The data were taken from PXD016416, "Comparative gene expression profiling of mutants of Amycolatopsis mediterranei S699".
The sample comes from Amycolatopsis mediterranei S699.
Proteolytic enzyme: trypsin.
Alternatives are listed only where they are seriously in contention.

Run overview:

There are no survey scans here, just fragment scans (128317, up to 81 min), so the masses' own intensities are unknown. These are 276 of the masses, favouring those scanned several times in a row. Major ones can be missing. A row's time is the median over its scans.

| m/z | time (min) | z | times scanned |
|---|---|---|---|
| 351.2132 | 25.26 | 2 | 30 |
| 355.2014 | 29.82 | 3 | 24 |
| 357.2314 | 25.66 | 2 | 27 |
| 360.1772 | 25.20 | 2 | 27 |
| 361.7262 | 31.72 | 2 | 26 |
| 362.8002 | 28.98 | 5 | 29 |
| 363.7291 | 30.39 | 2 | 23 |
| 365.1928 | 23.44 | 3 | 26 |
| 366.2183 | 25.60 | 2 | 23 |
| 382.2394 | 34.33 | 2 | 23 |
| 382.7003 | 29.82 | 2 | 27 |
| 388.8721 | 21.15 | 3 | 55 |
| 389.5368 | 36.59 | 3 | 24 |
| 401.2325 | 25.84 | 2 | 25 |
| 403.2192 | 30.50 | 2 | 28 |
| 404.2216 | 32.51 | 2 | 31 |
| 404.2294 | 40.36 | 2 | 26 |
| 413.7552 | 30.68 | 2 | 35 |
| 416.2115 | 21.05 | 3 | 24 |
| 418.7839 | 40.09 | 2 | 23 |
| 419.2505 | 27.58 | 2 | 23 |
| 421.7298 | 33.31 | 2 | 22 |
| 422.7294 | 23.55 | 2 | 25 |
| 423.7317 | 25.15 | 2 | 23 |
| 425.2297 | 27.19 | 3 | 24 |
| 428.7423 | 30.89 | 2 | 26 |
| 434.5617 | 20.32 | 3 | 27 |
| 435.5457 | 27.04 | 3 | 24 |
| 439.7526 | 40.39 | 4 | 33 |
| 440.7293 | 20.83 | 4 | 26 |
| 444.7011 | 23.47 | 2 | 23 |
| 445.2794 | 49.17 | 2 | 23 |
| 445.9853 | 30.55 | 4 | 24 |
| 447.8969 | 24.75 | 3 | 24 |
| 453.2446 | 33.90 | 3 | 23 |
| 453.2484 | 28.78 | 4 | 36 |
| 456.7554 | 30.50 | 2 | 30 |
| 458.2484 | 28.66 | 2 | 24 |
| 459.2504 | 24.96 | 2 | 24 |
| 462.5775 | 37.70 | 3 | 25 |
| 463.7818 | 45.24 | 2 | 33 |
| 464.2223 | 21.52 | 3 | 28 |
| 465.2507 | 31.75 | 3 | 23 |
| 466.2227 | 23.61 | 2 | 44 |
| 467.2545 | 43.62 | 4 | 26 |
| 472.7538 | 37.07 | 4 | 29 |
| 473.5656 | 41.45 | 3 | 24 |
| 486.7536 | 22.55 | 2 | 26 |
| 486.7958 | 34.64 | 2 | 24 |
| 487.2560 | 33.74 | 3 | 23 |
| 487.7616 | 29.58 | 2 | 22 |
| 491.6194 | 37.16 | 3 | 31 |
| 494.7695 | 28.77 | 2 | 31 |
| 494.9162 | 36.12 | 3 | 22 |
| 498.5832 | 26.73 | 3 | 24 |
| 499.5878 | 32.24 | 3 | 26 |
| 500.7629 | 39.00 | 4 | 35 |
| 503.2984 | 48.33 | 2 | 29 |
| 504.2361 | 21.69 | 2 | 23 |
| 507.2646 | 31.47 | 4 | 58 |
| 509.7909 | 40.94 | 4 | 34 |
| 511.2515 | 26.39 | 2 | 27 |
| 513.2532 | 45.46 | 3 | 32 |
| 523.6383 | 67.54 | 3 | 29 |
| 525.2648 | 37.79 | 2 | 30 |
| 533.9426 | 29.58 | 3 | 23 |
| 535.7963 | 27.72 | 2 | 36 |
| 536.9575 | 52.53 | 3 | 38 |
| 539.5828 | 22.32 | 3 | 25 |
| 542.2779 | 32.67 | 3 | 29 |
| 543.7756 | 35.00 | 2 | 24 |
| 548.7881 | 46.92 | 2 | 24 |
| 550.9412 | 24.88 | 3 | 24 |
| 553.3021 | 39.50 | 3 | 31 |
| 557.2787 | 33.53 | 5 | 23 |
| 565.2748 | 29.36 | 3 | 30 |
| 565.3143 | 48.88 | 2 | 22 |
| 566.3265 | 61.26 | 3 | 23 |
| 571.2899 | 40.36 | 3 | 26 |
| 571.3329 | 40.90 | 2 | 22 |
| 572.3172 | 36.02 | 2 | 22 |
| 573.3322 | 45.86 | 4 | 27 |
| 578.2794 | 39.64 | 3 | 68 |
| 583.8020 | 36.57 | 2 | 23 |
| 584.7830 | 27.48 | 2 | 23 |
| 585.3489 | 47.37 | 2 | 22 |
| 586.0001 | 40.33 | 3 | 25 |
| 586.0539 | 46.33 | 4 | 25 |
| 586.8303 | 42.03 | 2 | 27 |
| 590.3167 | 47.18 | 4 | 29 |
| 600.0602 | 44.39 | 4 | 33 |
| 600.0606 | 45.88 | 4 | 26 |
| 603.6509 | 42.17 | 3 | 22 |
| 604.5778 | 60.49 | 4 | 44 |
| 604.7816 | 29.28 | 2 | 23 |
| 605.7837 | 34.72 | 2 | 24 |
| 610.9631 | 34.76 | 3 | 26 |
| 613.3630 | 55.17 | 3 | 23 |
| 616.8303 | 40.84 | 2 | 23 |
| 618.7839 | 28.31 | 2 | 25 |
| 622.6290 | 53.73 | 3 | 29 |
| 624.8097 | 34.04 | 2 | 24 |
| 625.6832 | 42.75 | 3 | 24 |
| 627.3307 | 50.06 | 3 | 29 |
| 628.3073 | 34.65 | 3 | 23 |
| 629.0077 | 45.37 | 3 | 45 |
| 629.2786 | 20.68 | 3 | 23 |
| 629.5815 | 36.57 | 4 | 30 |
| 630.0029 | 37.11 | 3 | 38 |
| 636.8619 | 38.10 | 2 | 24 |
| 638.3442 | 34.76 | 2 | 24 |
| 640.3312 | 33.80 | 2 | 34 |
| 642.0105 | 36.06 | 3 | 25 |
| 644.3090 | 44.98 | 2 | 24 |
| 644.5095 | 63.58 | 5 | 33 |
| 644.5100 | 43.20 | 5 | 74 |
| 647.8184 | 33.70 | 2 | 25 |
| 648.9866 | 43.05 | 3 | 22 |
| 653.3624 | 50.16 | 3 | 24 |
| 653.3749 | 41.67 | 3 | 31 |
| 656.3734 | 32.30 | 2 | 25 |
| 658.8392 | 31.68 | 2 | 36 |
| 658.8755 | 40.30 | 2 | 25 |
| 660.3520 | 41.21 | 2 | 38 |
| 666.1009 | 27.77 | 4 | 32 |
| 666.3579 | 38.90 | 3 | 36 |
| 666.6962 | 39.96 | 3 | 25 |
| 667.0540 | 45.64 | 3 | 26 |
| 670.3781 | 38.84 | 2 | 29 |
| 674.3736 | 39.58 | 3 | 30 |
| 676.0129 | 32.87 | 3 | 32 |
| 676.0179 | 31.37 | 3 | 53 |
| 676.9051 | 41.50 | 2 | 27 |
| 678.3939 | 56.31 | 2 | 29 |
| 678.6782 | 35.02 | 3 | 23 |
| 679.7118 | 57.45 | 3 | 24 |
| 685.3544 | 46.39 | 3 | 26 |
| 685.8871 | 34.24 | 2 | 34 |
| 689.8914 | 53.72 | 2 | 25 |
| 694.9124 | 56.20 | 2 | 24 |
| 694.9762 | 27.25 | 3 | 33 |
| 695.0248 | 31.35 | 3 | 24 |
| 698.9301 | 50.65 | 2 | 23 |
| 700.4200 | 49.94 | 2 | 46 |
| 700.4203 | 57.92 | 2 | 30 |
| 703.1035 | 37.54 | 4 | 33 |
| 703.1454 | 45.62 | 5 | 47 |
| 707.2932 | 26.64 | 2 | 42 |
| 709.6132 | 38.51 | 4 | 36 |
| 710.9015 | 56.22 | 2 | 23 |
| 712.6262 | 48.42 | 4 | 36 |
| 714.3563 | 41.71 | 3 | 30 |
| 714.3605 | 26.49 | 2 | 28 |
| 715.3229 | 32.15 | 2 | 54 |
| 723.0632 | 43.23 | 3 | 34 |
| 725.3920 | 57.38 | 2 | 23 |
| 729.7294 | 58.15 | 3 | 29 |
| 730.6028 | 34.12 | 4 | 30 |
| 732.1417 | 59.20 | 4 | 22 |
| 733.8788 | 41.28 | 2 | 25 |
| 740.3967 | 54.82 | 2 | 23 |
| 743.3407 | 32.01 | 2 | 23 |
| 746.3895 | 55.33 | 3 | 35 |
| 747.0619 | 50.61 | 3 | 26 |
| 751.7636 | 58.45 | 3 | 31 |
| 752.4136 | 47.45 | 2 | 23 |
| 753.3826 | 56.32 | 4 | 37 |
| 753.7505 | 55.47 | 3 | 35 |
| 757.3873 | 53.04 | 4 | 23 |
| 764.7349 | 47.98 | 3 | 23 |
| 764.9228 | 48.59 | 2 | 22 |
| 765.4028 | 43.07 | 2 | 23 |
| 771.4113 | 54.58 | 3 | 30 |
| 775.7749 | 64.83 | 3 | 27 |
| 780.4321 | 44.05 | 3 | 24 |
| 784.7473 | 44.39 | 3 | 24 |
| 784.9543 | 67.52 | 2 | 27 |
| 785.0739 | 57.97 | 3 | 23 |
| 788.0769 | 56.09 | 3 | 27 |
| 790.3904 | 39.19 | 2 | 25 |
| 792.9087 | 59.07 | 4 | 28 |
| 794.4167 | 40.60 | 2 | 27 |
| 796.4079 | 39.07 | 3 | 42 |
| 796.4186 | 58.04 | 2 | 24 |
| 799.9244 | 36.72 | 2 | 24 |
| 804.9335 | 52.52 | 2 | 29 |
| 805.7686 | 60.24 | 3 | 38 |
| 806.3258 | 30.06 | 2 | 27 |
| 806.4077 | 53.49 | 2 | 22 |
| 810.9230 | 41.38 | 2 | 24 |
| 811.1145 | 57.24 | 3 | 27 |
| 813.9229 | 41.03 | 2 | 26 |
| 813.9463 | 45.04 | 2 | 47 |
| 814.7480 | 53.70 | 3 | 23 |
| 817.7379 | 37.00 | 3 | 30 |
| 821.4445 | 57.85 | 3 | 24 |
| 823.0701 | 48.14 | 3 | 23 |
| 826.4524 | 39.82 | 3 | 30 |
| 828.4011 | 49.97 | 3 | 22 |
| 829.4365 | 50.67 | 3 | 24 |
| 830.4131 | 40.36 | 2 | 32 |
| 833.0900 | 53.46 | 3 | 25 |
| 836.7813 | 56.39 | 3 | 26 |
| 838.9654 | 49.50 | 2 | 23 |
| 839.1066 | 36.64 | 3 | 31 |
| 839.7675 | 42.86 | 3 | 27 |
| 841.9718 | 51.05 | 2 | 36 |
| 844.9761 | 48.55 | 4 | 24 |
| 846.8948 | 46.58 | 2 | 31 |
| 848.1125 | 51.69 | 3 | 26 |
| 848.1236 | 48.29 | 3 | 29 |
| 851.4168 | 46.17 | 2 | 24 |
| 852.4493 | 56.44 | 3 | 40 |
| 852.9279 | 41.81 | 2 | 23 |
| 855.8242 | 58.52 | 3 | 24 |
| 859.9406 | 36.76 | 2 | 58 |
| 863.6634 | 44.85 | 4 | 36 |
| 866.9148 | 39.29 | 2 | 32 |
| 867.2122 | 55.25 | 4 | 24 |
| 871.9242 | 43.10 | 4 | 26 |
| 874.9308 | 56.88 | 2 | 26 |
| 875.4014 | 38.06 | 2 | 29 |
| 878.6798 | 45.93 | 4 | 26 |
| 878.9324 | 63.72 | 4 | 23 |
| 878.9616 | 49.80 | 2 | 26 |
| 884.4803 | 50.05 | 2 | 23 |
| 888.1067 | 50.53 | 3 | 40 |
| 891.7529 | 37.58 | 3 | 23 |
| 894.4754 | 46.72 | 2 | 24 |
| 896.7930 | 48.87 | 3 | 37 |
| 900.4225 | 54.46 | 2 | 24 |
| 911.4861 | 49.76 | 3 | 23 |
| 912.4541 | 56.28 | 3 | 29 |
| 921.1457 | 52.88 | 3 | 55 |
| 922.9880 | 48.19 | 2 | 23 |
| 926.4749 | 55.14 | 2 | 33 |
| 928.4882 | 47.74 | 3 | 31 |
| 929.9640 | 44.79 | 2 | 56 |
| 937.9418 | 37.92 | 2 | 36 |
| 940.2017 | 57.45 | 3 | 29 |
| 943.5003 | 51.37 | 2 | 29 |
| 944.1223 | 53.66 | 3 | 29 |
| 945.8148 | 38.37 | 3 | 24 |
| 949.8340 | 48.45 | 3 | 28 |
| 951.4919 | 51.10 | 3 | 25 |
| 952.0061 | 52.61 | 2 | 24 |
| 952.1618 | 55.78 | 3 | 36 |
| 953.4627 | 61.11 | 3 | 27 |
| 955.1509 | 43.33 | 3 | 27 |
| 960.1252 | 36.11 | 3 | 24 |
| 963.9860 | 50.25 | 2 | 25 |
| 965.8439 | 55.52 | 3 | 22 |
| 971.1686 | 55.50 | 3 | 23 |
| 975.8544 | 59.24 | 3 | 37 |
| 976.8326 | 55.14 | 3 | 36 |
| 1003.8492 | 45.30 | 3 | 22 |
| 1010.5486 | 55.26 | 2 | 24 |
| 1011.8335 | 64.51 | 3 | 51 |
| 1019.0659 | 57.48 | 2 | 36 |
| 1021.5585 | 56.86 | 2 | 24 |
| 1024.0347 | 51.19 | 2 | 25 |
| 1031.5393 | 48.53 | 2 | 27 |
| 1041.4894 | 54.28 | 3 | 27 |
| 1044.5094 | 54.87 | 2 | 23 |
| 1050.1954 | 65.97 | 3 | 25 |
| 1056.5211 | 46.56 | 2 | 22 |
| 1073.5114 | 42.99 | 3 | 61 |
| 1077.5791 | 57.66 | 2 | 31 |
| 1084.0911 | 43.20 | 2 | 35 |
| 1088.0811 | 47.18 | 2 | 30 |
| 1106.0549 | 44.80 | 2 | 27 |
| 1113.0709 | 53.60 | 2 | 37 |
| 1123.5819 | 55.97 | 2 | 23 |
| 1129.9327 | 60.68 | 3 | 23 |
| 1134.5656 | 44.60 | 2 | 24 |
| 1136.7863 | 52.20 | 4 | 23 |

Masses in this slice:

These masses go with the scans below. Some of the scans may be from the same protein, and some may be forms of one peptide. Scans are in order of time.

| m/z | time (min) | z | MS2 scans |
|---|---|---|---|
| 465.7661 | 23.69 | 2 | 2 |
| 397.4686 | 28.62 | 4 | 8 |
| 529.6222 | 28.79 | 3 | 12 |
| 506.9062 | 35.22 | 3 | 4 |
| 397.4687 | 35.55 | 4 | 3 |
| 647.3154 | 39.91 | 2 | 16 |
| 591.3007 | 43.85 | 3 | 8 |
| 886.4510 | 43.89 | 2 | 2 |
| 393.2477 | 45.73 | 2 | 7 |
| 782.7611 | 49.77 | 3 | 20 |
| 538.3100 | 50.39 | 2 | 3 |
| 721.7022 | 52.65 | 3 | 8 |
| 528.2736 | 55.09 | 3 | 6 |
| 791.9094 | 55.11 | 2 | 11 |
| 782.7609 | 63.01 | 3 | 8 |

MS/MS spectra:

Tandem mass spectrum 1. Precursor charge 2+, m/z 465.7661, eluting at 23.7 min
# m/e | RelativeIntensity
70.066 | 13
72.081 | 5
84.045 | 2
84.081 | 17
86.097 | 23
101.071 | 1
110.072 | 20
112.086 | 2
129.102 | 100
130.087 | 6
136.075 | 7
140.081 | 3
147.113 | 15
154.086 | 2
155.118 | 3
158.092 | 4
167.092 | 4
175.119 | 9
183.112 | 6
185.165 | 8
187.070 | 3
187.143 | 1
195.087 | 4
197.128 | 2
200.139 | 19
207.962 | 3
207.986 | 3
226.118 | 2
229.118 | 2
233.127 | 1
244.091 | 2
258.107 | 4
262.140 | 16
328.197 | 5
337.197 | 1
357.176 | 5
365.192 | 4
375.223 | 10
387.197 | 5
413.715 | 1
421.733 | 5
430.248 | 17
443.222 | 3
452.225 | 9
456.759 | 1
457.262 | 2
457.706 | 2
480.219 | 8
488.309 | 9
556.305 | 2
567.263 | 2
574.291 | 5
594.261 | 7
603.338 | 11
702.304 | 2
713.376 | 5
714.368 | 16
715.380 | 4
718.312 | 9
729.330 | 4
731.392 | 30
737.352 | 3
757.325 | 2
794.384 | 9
Plausible peptides:
1) AKQDILDK 99%
Ion assignments: [(147.113, "y1"), (262.140, "y2"), (375.223, "y3"), (488.309, "y4"), (603.338, "y5"), (731.392, "y6"), (430.248, "y7 2+"), (200.139, "b2"), (328.197, "b3"), (443.222, "b4"), (556.305, "b5"), (129.102, "y1-H2O"), (130.087, "y1-NH3"), (713.376, "y6-H2O"), (714.368, "y6-NH3"), (421.733, "y7-NH3 2+"), (183.112, "b2-NH3"), (456.759, "precursor-H2O 2+"), (357.176, "internal-QDI"), (84.045, "imm Q-NH3"), (84.081, "imm K-NH3"), (86.097, "imm L/I"), (101.071, "imm Q")]

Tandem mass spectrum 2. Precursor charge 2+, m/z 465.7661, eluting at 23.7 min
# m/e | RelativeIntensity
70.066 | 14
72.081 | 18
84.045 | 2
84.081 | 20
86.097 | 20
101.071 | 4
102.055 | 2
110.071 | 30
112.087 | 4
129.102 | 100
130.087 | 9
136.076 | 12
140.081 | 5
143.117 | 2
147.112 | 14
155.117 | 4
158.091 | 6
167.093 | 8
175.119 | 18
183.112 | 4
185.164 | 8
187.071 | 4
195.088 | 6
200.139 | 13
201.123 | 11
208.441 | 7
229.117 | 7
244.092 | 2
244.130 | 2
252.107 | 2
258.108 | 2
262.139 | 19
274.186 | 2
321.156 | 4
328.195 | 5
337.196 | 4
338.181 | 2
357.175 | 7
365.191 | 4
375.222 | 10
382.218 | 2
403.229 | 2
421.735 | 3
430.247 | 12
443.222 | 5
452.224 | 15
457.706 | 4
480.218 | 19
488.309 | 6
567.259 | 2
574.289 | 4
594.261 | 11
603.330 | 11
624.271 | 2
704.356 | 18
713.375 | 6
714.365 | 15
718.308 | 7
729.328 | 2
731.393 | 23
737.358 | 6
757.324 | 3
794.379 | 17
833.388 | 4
The same precursor as scan 1 and at about the same time. Shared peaks include scan 1's b4, y1, y2, y3, y4, y5, y6 and y7 2+.
Plausible peptides:
1) AKQDILDK 99%
Ion assignments: [(147.112, "y1"), (262.139, "y2"), (375.222, "y3"), (488.309, "y4"), (603.330, "y5"), (731.393, "y6"), (430.247, "y7 2+"), (200.139, "b2"), (328.195, "b3"), (443.222, "b4"), (129.102, "y1-H2O"), (130.087, "y1-NH3"), (244.130, "y2-H2O"), (713.375, "y6-H2O"), (714.365, "y6-NH3"), (421.735, "y7-NH3 2+"), (183.112, "b2-NH3"), (357.175, "internal-QDI"), (84.045, "imm Q-NH3"), (84.081, "imm K-NH3"), (86.097, "imm L/I"), (101.071, "imm Q")]

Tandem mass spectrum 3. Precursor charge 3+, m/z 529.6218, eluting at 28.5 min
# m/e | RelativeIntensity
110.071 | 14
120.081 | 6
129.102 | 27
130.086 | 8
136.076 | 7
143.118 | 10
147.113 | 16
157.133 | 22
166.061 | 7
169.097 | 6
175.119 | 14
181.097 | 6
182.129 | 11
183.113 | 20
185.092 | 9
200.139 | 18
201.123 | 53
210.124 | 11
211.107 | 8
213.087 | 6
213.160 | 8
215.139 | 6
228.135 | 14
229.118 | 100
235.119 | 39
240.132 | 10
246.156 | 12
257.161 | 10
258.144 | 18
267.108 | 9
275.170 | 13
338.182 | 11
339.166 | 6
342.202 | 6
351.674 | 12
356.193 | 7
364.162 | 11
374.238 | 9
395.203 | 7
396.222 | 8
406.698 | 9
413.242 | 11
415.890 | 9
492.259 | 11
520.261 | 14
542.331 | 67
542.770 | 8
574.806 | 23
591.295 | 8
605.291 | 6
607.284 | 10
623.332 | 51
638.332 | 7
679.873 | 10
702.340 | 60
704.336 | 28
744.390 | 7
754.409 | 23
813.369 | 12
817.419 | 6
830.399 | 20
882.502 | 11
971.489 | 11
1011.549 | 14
Plausible peptides:
1) VEIPHEKPDPAVQK 99%
Ion assignments: [(147.113, "y1"), (275.170, "y2"), (374.238, "y3"), (542.331, "y5"), (754.409, "y7"), (882.502, "y8"), (1011.549, "y9"), (574.806, "y10 2+"), (623.332, "y11 2+"), (415.890, "y11 3+"), (679.873, "y12 2+"), (744.390, "y13 2+"), (229.118, "b2"), (342.202, "b3"), (129.102, "y1-H2O"), (130.086, "y1-NH3"), (257.161, "y2-H2O"), (258.144, "y2-NH3"), (211.107, "b2-H2O"), (201.123, "a2"), (169.097, "internal-PA"), (185.092, "internal-PD-CO"), (200.139, "internal-VQ-CO"), (213.087, "internal-PD"), (228.135, "internal-VQ"), (235.119, "internal-PH"), (267.108, "internal-HE"), (364.162, "internal-PHE"), (395.203, "internal-HEK"), (396.222, "internal-PAVQ"), (492.259, "internal-PHEK"), (704.336, "internal-PHEKPD"), (110.071, "imm H")]

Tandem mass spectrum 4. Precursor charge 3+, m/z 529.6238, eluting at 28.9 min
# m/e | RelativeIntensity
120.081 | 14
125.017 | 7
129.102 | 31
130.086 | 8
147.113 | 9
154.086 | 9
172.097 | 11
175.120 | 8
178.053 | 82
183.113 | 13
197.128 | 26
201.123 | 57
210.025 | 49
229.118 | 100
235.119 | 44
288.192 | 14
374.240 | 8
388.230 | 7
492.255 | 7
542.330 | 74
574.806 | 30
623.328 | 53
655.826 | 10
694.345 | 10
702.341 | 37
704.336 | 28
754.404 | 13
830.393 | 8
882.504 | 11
Same precursor as scan 3 and at about the same time. Shared peaks include scan 3's b2, y1, y3, y5, y7, y8, y10 2+ and y11 2+.
Plausible peptides:
1) VEIPHEKPDPAVQK 99%
Ion assignments: [(147.113, "y1"), (374.240, "y3"), (542.330, "y5"), (754.404, "y7"), (882.504, "y8"), (574.806, "y10 2+"), (623.328, "y11 2+"), (229.118, "b2"), (129.102, "y1-H2O"), (130.086, "y1-NH3"), (201.123, "a2"), (235.119, "internal-PH"), (492.255, "internal-PHEK"), (704.336, "internal-PHEKPD")]

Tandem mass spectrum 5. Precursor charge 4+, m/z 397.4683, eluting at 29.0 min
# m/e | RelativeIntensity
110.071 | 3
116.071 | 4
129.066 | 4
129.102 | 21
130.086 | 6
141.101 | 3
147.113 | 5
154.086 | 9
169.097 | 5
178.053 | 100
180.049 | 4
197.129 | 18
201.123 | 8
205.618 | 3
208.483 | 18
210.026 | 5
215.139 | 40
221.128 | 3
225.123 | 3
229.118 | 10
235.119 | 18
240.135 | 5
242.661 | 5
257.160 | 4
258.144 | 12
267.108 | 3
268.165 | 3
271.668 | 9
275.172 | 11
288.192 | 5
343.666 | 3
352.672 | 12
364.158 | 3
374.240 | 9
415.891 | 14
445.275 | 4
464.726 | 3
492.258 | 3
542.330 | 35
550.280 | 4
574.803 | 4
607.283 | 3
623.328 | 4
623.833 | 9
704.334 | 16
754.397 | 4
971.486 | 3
The same neutral mass as scan 3, in a different charge state and at about the same time. Shared peaks include scan 3's b2, y1, y2, y3, y5, y10 2+, y11 2+ and y11 3+.
Plausible peptides:
1) VEIPHEKPDPAVQK 99%
Ion assignments: [(147.113, "y1"), (275.172, "y2"), (374.240, "y3"), (445.275, "y4"), (542.330, "y5"), (271.668, "y5 2+"), (574.803, "y10 2+"), (623.328, "y11 2+"), (415.891, "y11 3+"), (229.118, "b2"), (129.102, "y1-H2O"), (130.086, "y1-NH3"), (257.160, "y2-H2O"), (258.144, "y2-NH3"), (201.123, "a2"), (268.165, "internal-PAV"), (364.158, "internal-PHE"), (492.258, "internal-PHEK"), (704.334, "internal-PHEKPD"), (110.071, "imm H")]

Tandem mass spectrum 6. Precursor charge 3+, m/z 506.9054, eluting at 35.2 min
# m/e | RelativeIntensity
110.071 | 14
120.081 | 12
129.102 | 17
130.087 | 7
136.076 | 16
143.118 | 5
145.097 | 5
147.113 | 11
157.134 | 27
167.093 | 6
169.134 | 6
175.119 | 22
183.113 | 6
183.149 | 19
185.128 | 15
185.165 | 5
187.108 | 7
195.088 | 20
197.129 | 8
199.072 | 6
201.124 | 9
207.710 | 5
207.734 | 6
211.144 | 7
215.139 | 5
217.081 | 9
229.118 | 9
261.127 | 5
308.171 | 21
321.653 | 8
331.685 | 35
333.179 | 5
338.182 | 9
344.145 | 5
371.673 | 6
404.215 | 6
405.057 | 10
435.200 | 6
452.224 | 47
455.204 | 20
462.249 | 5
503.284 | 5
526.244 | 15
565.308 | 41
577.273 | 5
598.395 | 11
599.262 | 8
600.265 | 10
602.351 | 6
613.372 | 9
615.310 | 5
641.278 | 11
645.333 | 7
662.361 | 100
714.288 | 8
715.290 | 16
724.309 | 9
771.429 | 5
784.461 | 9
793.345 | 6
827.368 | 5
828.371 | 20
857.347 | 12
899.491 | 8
Plausible peptides:
1) GHLM(ox)ADTDPLNYR 99%
Ion assignments: [(175.119, "y1"), (338.182, "y2"), (452.224, "y3"), (565.308, "y4"), (662.361, "y5"), (331.685, "y5 2+"), (195.088, "b2"), (308.171, "b3"), (455.204, "b4"), (526.244, "b5"), (857.347, "b8"), (435.200, "y3-NH3"), (645.333, "y5-NH3"), (462.249, "b5-CH4SO"), (577.273, "b6-CH4SO"), (724.309, "b7-H2O"), (793.345, "b8-CH4SO"), (167.093, "a2"), (183.149, "internal-PL-CO"), (199.072, "internal-DT-H2O"), (211.144, "internal-PL"), (217.081, "internal-DT"), (261.127, "internal-LM(ox)"), (110.071, "imm H"), (136.076, "imm Y")]
Likely co-fragmented peptide: HDADDSYLVVAADK (3+), giving y1 147.113, y3 333.179, y4 404.215, y5 503.284, y6 602.351

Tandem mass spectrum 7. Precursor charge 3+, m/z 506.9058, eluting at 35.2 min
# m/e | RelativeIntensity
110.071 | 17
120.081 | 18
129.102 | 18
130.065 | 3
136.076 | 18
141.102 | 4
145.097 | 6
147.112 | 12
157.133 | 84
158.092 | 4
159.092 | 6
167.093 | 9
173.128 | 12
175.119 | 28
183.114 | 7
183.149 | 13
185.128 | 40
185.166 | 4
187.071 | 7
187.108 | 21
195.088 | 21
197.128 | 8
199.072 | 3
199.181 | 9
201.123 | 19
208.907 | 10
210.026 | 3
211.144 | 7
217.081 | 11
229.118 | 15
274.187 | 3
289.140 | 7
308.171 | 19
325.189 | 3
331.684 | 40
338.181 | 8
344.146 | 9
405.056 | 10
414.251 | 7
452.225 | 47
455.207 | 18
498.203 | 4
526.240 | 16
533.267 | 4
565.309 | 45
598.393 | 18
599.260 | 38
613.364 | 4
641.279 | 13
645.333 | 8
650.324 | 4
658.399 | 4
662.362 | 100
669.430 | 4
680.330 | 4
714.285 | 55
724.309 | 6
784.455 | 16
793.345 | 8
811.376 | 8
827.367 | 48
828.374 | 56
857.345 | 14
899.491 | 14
The same precursor as scan 6 and at about the same time. The peaks in common include scan 6's b5, b8, y1, y2, y3, y4, y5 and y5 2+.
Plausible peptides:
1) GHLM(ox)ADTDPLNYR 99%
Ion assignments: [(175.119, "y1"), (338.181, "y2"), (452.225, "y3"), (565.309, "y4"), (662.362, "y5"), (331.684, "y5 2+"), (195.088, "b2"), (308.171, "b3"), (455.207, "b4"), (526.240, "b5"), (857.345, "b8"), (158.092, "y1-NH3"), (645.333, "y5-NH3"), (724.309, "b7-H2O"), (793.345, "b8-CH4SO"), (167.093, "a2"), (325.189, "internal-PLN"), (110.071, "imm H"), (136.076, "imm Y")]

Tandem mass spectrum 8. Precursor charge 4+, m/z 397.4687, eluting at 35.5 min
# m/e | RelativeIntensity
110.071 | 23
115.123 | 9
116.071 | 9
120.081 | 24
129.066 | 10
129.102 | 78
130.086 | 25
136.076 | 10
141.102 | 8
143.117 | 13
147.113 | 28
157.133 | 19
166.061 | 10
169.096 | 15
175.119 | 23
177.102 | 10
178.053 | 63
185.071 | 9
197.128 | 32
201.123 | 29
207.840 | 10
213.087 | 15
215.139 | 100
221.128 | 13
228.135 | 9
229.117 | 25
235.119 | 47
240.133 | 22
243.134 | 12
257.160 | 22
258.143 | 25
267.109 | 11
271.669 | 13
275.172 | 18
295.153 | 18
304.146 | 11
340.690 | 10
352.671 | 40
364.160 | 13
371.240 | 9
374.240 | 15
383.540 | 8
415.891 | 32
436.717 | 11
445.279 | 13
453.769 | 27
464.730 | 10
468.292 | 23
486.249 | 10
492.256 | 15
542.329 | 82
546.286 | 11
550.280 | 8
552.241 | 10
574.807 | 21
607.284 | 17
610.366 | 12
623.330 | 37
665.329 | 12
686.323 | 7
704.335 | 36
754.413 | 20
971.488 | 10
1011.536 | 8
The same precursor as scan 5, but 7 min later. Recurring here: scan 5's y2, y3, y4, y5, y5 2+, y10 2+, y11 2+ and y11 3+.
Plausible peptides:
1) VEIPHEKPDPAVQK 99%
Ion assignments: [(147.113, "y1"), (275.172, "y2"), (374.240, "y3"), (445.279, "y4"), (542.329, "y5"), (271.669, "y5 2+"), (754.413, "y7"), (574.807, "y10 2+"), (383.540, "y10 3+"), (623.330, "y11 2+"), (415.891, "y11 3+"), (229.117, "b2"), (129.102, "y1-H2O"), (130.086, "y1-NH3"), (257.160, "y2-H2O"), (258.143, "y2-NH3"), (201.123, "a2"), (364.160, "internal-PHE"), (492.256, "internal-PHEK"), (704.335, "internal-PHEKPD"), (110.071, "imm H")]

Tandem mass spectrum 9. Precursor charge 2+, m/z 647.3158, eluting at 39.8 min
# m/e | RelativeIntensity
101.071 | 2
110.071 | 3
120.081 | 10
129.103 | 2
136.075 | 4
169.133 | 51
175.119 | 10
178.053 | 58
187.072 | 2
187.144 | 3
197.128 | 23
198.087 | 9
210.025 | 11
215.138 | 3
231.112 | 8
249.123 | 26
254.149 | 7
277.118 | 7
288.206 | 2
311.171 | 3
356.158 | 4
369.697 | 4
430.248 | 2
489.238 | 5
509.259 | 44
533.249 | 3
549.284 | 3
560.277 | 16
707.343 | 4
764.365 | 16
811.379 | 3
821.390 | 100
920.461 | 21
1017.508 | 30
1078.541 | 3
Plausible peptides:
1) EFPVGGFAGQER 99%
Ion assignments: [(175.119, "y1"), (489.238, "y4"), (560.277, "y5"), (707.343, "y6"), (764.365, "y7"), (821.390, "y8"), (920.461, "y9"), (1017.508, "y10"), (509.259, "y10 2+"), (277.118, "b2"), (356.158, "b3-H2O"), (249.123, "a2"), (169.133, "internal-PV-CO"), (197.128, "internal-PV"), (254.149, "internal-PVG"), (311.171, "internal-PVGG"), (101.071, "imm Q"), (120.081, "imm F")]

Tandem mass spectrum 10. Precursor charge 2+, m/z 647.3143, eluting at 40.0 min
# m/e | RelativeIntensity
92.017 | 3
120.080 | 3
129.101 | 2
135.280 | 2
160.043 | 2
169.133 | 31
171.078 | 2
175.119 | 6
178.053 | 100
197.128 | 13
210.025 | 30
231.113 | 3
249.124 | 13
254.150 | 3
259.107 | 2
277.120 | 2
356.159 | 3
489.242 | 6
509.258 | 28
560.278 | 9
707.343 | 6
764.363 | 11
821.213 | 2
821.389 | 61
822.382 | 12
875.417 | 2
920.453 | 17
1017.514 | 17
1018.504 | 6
Same precursor as scan 9 and at about the same time. Recurring here: scan 9's y4, y5, y6, y7, y8, y9, y10 and y10 2+.
Plausible peptides:
1) EFPVGGFAGQER 99%
Ion assignments: [(175.119, "y1"), (489.242, "y4"), (560.278, "y5"), (707.343, "y6"), (764.363, "y7"), (821.389, "y8"), (920.453, "y9"), (1017.514, "y10"), (509.258, "y10 2+"), (277.120, "b2"), (259.107, "b2-H2O"), (356.159, "b3-H2O"), (249.124, "a2"), (169.133, "internal-PV-CO"), (197.128, "internal-PV"), (254.150, "internal-PVG"), (120.080, "imm F")]

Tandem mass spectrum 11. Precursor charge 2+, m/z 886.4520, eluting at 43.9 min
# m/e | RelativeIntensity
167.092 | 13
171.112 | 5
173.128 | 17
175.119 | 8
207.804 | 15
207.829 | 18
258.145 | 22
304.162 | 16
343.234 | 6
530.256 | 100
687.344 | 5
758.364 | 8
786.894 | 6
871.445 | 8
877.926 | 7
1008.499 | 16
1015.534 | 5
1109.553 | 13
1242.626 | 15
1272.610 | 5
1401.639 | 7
Plausible peptides:
1) TVGIEYTHILDPEER 90%
Ion assignments: [(175.119, "y1"), (304.162, "y2"), (530.256, "y4"), (758.364, "y6"), (871.445, "y7"), (1008.499, "y8"), (1109.553, "y9"), (1272.610, "y10"), (1401.639, "y11"), (258.145, "b3"), (1242.626, "b11"), (173.128, "a2"), (877.926, "precursor-NH3 2+"), (171.112, "internal-GI")]

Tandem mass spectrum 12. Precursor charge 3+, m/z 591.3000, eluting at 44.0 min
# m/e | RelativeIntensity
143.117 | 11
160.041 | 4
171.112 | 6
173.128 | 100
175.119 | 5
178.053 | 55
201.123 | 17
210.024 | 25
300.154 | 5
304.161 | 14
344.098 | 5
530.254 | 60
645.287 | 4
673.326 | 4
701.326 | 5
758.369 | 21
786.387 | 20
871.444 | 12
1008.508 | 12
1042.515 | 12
The same neutral mass as scan 11, in a different charge state and at about the same time. Shared peaks include scan 11's y1, y2, y4, y6, y7 and y8.
Plausible peptides:
1) TVGIEYTHILDPEER 99%
Ion assignments: [(175.119, "y1"), (304.161, "y2"), (530.254, "y4"), (645.287, "y5"), (758.369, "y6"), (871.444, "y7"), (1008.508, "y8"), (701.326, "y11 2+"), (786.387, "y13 2+"), (201.123, "b2"), (173.128, "a2"), (143.117, "internal-GI-CO"), (171.112, "internal-GI"), (300.154, "internal-GIE")]

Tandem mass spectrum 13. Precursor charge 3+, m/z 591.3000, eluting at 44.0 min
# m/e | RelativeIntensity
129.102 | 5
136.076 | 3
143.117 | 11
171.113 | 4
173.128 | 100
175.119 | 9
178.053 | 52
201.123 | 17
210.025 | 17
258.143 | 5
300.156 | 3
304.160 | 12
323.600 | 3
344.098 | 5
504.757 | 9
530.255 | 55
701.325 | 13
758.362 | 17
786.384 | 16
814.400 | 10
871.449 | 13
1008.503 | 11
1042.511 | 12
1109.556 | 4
The same precursor as scan 12 and at about the same time. The peaks in common include that scan's y1, y2, y4, y6, y7, y8, y11 2+ and y13 2+.
Plausible peptides:
1) TVGIEYTHILDPEER 99%
Ion assignments: [(175.119, "y1"), (304.160, "y2"), (530.255, "y4"), (758.362, "y6"), (871.449, "y7"), (1008.503, "y8"), (504.757, "y8 2+"), (1109.556, "y9"), (701.325, "y11 2+"), (786.384, "y13 2+"), (201.123, "b2"), (258.143, "b3"), (173.128, "a2"), (143.117, "internal-GI-CO"), (171.113, "internal-GI"), (300.156, "internal-GIE"), (136.076, "imm Y")]

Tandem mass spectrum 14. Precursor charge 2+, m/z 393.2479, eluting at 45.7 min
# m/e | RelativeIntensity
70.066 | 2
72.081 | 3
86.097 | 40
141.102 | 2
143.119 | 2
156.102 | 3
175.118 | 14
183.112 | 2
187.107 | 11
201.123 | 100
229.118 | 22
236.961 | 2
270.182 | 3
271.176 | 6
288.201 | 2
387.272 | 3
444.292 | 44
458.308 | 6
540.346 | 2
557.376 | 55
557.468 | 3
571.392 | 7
Plausible peptides:
1) DILGVLR 99%
Ion assignments: [(175.118, "y1"), (288.201, "y2"), (387.272, "y3"), (444.292, "y4"), (557.376, "y5"), (229.118, "b2"), (271.176, "y2-NH3"), (540.346, "y5-NH3"), (201.123, "a2"), (270.182, "internal-LGV"), (72.081, "imm V"), (86.097, "imm L/I")]

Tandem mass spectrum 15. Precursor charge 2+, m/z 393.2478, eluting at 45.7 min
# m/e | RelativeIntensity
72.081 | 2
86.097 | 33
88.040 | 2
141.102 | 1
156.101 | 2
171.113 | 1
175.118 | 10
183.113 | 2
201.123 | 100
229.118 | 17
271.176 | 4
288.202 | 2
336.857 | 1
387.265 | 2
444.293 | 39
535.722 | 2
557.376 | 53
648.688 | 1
Same precursor as scan 14 and at about the same time. Recurring here: scan 14's b2, y1, y2, y4 and y5.
Plausible peptides:
1) DILGVLR 99%
Ion assignments: [(175.118, "y1"), (288.202, "y2"), (444.293, "y4"), (557.376, "y5"), (229.118, "b2"), (271.176, "y2-NH3"), (88.040, "a1"), (201.123, "a2"), (171.113, "internal-LG"), (72.081, "imm V"), (86.097, "imm L/I")]

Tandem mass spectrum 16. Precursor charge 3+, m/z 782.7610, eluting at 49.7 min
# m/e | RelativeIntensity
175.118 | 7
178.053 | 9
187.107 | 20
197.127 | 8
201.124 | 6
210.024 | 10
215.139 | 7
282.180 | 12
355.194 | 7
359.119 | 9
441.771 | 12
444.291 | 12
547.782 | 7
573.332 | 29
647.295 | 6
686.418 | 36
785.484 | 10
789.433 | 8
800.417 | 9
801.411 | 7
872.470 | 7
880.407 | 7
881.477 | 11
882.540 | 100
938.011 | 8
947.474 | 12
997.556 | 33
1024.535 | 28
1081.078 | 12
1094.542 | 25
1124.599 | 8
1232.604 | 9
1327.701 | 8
Plausible peptides:
1) VSLTANPSHLETVDPVLEGIVR 90%
Ion assignments: [(175.118, "y1"), (444.291, "y4"), (573.332, "y5"), (686.418, "y6"), (785.484, "y7"), (882.540, "y8"), (441.771, "y8 2+"), (997.556, "y9"), (187.107, "b2"), (872.470, "y16-NH3 2+"), (282.180, "b3-H2O"), (197.127, "internal-PV"), (201.124, "internal-SL"), (215.139, "internal-LT")]
Likely co-fragmented peptide: DGDAIFFGHGFNIR (2+), giving b4 359.119, y7 800.417, y8 947.474, y9 1094.542

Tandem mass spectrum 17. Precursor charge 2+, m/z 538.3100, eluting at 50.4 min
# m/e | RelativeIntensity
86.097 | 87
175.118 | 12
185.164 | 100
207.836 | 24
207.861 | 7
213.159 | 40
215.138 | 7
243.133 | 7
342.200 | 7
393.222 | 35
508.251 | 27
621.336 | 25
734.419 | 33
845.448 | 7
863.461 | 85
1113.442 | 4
Plausible peptides:
1) VIELIDAFR 99%
Ion assignments: [(175.118, "y1"), (393.222, "y3"), (508.251, "y4"), (621.336, "y5"), (734.419, "y6"), (863.461, "y7"), (213.159, "b2"), (342.200, "b3"), (845.448, "y7-H2O"), (185.164, "a2"), (215.138, "internal-IE-CO"), (243.133, "internal-IE"), (86.097, "imm L/I")]

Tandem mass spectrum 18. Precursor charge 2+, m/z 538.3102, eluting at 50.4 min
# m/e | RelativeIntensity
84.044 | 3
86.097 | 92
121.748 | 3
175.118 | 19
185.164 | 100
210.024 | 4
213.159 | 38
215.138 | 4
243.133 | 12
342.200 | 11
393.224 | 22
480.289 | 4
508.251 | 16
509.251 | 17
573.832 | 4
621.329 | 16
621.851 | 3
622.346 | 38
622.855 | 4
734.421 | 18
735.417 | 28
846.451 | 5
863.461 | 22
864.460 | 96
The same precursor as scan 17 and at about the same time. The peaks in common include scan 17's b2, b3, y1, y3, y4, y5, y6 and y7.
Plausible peptides:
1) VIELIDAFR 99%
Ion assignments: [(175.118, "y1"), (393.224, "y3"), (508.251, "y4"), (621.329, "y5"), (734.421, "y6"), (863.461, "y7"), (213.159, "b2"), (342.200, "b3"), (185.164, "a2"), (215.138, "internal-IE-CO"), (243.133, "internal-IE"), (84.044, "imm E-H2O"), (86.097, "imm L/I")]

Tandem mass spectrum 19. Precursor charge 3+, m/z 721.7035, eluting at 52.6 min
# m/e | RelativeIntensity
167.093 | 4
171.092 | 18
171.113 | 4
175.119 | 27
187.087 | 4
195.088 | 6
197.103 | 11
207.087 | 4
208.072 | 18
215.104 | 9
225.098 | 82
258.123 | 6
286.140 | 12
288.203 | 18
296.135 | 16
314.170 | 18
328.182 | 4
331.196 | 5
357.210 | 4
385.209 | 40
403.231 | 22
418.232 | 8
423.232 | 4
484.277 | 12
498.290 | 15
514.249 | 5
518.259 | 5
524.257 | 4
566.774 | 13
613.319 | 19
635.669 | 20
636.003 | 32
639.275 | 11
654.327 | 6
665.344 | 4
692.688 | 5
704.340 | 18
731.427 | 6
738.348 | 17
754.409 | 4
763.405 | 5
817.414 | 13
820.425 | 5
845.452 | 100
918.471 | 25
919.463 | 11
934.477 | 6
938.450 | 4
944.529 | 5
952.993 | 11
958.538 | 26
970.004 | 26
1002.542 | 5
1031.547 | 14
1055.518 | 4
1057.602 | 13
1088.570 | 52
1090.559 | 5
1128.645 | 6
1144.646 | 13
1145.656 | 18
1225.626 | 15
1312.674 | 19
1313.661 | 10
Plausible peptides:
1) SHADLDVLSHGLTLWDLDR 90%
Ion assignments: [(175.119, "y1"), (403.231, "y3"), (518.259, "y4"), (704.340, "y5"), (817.414, "y6"), (918.471, "y7"), (1031.547, "y8"), (1088.570, "y9"), (1225.626, "y10"), (613.319, "y10 2+"), (1312.674, "y11"), (820.425, "y14 2+"), (934.477, "y16 2+"), (970.004, "y17 2+"), (692.688, "y18 3+"), (225.098, "b2"), (296.135, "b3"), (639.275, "b6"), (738.348, "b7"), (938.450, "b9"), (566.774, "b11 2+"), (754.409, "y13-NH3 2+"), (207.087, "b2-H2O"), (197.103, "a2"), (167.093, "internal-HG-CO"), (171.113, "internal-GL"), (195.088, "internal-HG")]
Likely co-fragmented peptide: VDVAVLPPFTDIR (2+), giving b2 215.104, y2 288.203, b3 314.170, b4 385.209, b5 484.277, y7 845.452, y8 958.538, y9 1057.602, y10 1128.645

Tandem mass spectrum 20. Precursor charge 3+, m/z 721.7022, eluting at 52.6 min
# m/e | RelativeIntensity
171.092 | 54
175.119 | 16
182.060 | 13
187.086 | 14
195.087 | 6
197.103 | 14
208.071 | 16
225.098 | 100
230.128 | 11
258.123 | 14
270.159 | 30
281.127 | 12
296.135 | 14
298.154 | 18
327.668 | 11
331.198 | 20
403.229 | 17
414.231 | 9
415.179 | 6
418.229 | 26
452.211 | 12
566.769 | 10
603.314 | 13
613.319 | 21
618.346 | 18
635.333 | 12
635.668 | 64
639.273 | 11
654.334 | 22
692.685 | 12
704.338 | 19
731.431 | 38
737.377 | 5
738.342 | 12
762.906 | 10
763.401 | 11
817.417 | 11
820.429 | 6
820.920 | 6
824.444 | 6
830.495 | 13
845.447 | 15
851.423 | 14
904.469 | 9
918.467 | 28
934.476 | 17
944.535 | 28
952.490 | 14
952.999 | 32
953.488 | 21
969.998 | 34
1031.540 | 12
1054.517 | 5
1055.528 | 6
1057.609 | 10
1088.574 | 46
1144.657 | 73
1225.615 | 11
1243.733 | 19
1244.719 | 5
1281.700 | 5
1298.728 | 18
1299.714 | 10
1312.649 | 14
The same precursor as scan 19 and at about the same time. Recurring here: scan 19's y9, y10, y10 2+, y11, y14 2+, y16 2+, y17 2+ and y18 3+.
Plausible peptides:
1) SHADLDVLSHGLTLWDLDR 99%
Ion assignments: [(175.119, "y1"), (403.229, "y3"), (704.338, "y5"), (817.417, "y6"), (918.467, "y7"), (1031.540, "y8"), (1088.574, "y9"), (1225.615, "y10"), (613.319, "y10 2+"), (1312.649, "y11"), (762.906, "y13 2+"), (820.429, "y14 2+"), (934.476, "y16 2+"), (969.998, "y17 2+"), (692.685, "y18 3+"), (225.098, "b2"), (296.135, "b3"), (639.273, "b6"), (738.342, "b7"), (851.423, "b8"), (566.769, "b11 2+"), (197.103, "a2"), (415.179, "internal-ADLD"), (763.401, "y13 2+ 13C")]

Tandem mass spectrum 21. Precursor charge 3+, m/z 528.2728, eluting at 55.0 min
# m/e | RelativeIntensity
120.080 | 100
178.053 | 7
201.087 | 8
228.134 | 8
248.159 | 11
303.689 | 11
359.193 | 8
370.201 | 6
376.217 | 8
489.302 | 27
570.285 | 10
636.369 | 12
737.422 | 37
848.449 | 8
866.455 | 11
Plausible peptides:
1) LNAAEAFETFLQTK 90%
Ion assignments: [(248.159, "y2"), (376.217, "y3"), (489.302, "y4"), (636.369, "y5"), (737.422, "y6"), (866.455, "y7"), (228.134, "b2"), (570.285, "b6"), (359.193, "y3-NH3"), (848.449, "y7-H2O"), (201.087, "internal-AE"), (120.080, "imm F")]

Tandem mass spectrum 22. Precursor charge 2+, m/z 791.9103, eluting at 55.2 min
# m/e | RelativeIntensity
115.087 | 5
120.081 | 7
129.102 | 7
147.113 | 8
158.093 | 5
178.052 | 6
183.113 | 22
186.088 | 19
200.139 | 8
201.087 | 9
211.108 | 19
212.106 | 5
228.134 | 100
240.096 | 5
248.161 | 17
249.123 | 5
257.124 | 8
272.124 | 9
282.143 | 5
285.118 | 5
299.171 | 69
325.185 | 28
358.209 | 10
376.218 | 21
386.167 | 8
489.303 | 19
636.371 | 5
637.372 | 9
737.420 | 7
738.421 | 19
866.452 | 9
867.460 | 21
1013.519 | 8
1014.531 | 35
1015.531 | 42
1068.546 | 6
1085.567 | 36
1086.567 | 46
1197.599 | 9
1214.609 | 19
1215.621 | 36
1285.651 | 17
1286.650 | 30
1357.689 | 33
The same neutral mass as scan 21, in a different charge state and at about the same time. Recurring here: that scan's b2, y2, y3, y4, y5 and y6.
Plausible peptides:
1) LNAAEAFETFLQTK 99%
Ion assignments: [(147.113, "y1"), (248.161, "y2"), (376.218, "y3"), (489.303, "y4"), (636.371, "y5"), (737.420, "y6"), (228.134, "b2"), (299.171, "b3"), (129.102, "y1-H2O"), (358.209, "y3-H2O"), (211.108, "b2-NH3"), (282.143, "b3-NH3"), (200.139, "a2"), (257.124, "internal-NAA"), (272.124, "internal-AAE"), (386.167, "internal-NAAE"), (120.081, "imm F")]

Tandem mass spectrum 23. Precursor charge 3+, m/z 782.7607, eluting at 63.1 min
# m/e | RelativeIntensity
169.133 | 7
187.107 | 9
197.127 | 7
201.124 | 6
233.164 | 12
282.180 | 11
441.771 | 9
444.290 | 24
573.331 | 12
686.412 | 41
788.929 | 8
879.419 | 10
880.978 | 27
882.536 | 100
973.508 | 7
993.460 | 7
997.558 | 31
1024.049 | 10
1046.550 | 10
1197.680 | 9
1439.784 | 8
Same precursor as scan 16, but 13 min later. Shared peaks include that scan's b2, y4, y5, y6, y8, y8 2+ and y9.
Plausible peptides:
1) VSLTANPSHLETVDPVLEGIVR 99%
Ion assignments: [(444.290, "y4"), (573.331, "y5"), (686.412, "y6"), (882.536, "y8"), (441.771, "y8 2+"), (997.558, "y9"), (1197.680, "y11"), (1439.784, "y13"), (788.929, "y14 2+"), (880.978, "y16 2+"), (973.508, "y18 2+"), (1024.049, "y19 2+"), (187.107, "b2"), (282.180, "b3-H2O"), (169.133, "internal-PV-CO"), (197.127, "internal-PV"), (201.124, "internal-SL")]

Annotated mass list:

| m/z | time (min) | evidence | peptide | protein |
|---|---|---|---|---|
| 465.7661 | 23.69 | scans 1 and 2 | AKQDILDK | kgd |
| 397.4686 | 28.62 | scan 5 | VEIPHEKPDPAVQK | kgd |
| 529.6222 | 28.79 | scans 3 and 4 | VEIPHEKPDPAVQK | kgd |
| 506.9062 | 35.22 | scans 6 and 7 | GHLM(ox)ADTDPLNYR | kgd |
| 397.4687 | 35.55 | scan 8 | VEIPHEKPDPAVQK | kgd |
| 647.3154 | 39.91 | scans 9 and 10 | EFPVGGFAGQER | kgd |
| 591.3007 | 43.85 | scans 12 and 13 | TVGIEYTHILDPEER | kgd |
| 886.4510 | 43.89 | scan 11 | TVGIEYTHILDPEER | kgd |
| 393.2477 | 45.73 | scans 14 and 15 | DILGVLR | kgd |
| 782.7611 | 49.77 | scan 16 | VSLTANPSHLETVDPVLEGIVR | kgd |
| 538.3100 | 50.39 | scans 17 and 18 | VIELIDAFR | kgd |
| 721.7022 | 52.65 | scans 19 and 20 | SHADLDVLSHGLTLWDLDR | kgd |
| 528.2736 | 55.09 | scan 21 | LNAAEAFETFLQTK | kgd |
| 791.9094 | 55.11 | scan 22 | LNAAEAFETFLQTK | kgd |
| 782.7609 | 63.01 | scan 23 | VSLTANPSHLETVDPVLEGIVR | kgd |

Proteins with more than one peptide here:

- Scans 1, 2, 3, 4, 5, 6, 7, 8, 9, 10, 11, 12, 13, 14, 15, 16, 17, 18, 19, 20, 21, 22 and 23: 10 peptides of Alpha-ketoglutarate decarboxylase (kgd, A0A9R0P5B5). These scans cover residues 395-403, 406-418, 421-451, 456-462, 468-482, 489-502, 508-521 and 619-648 of its 1235 residues.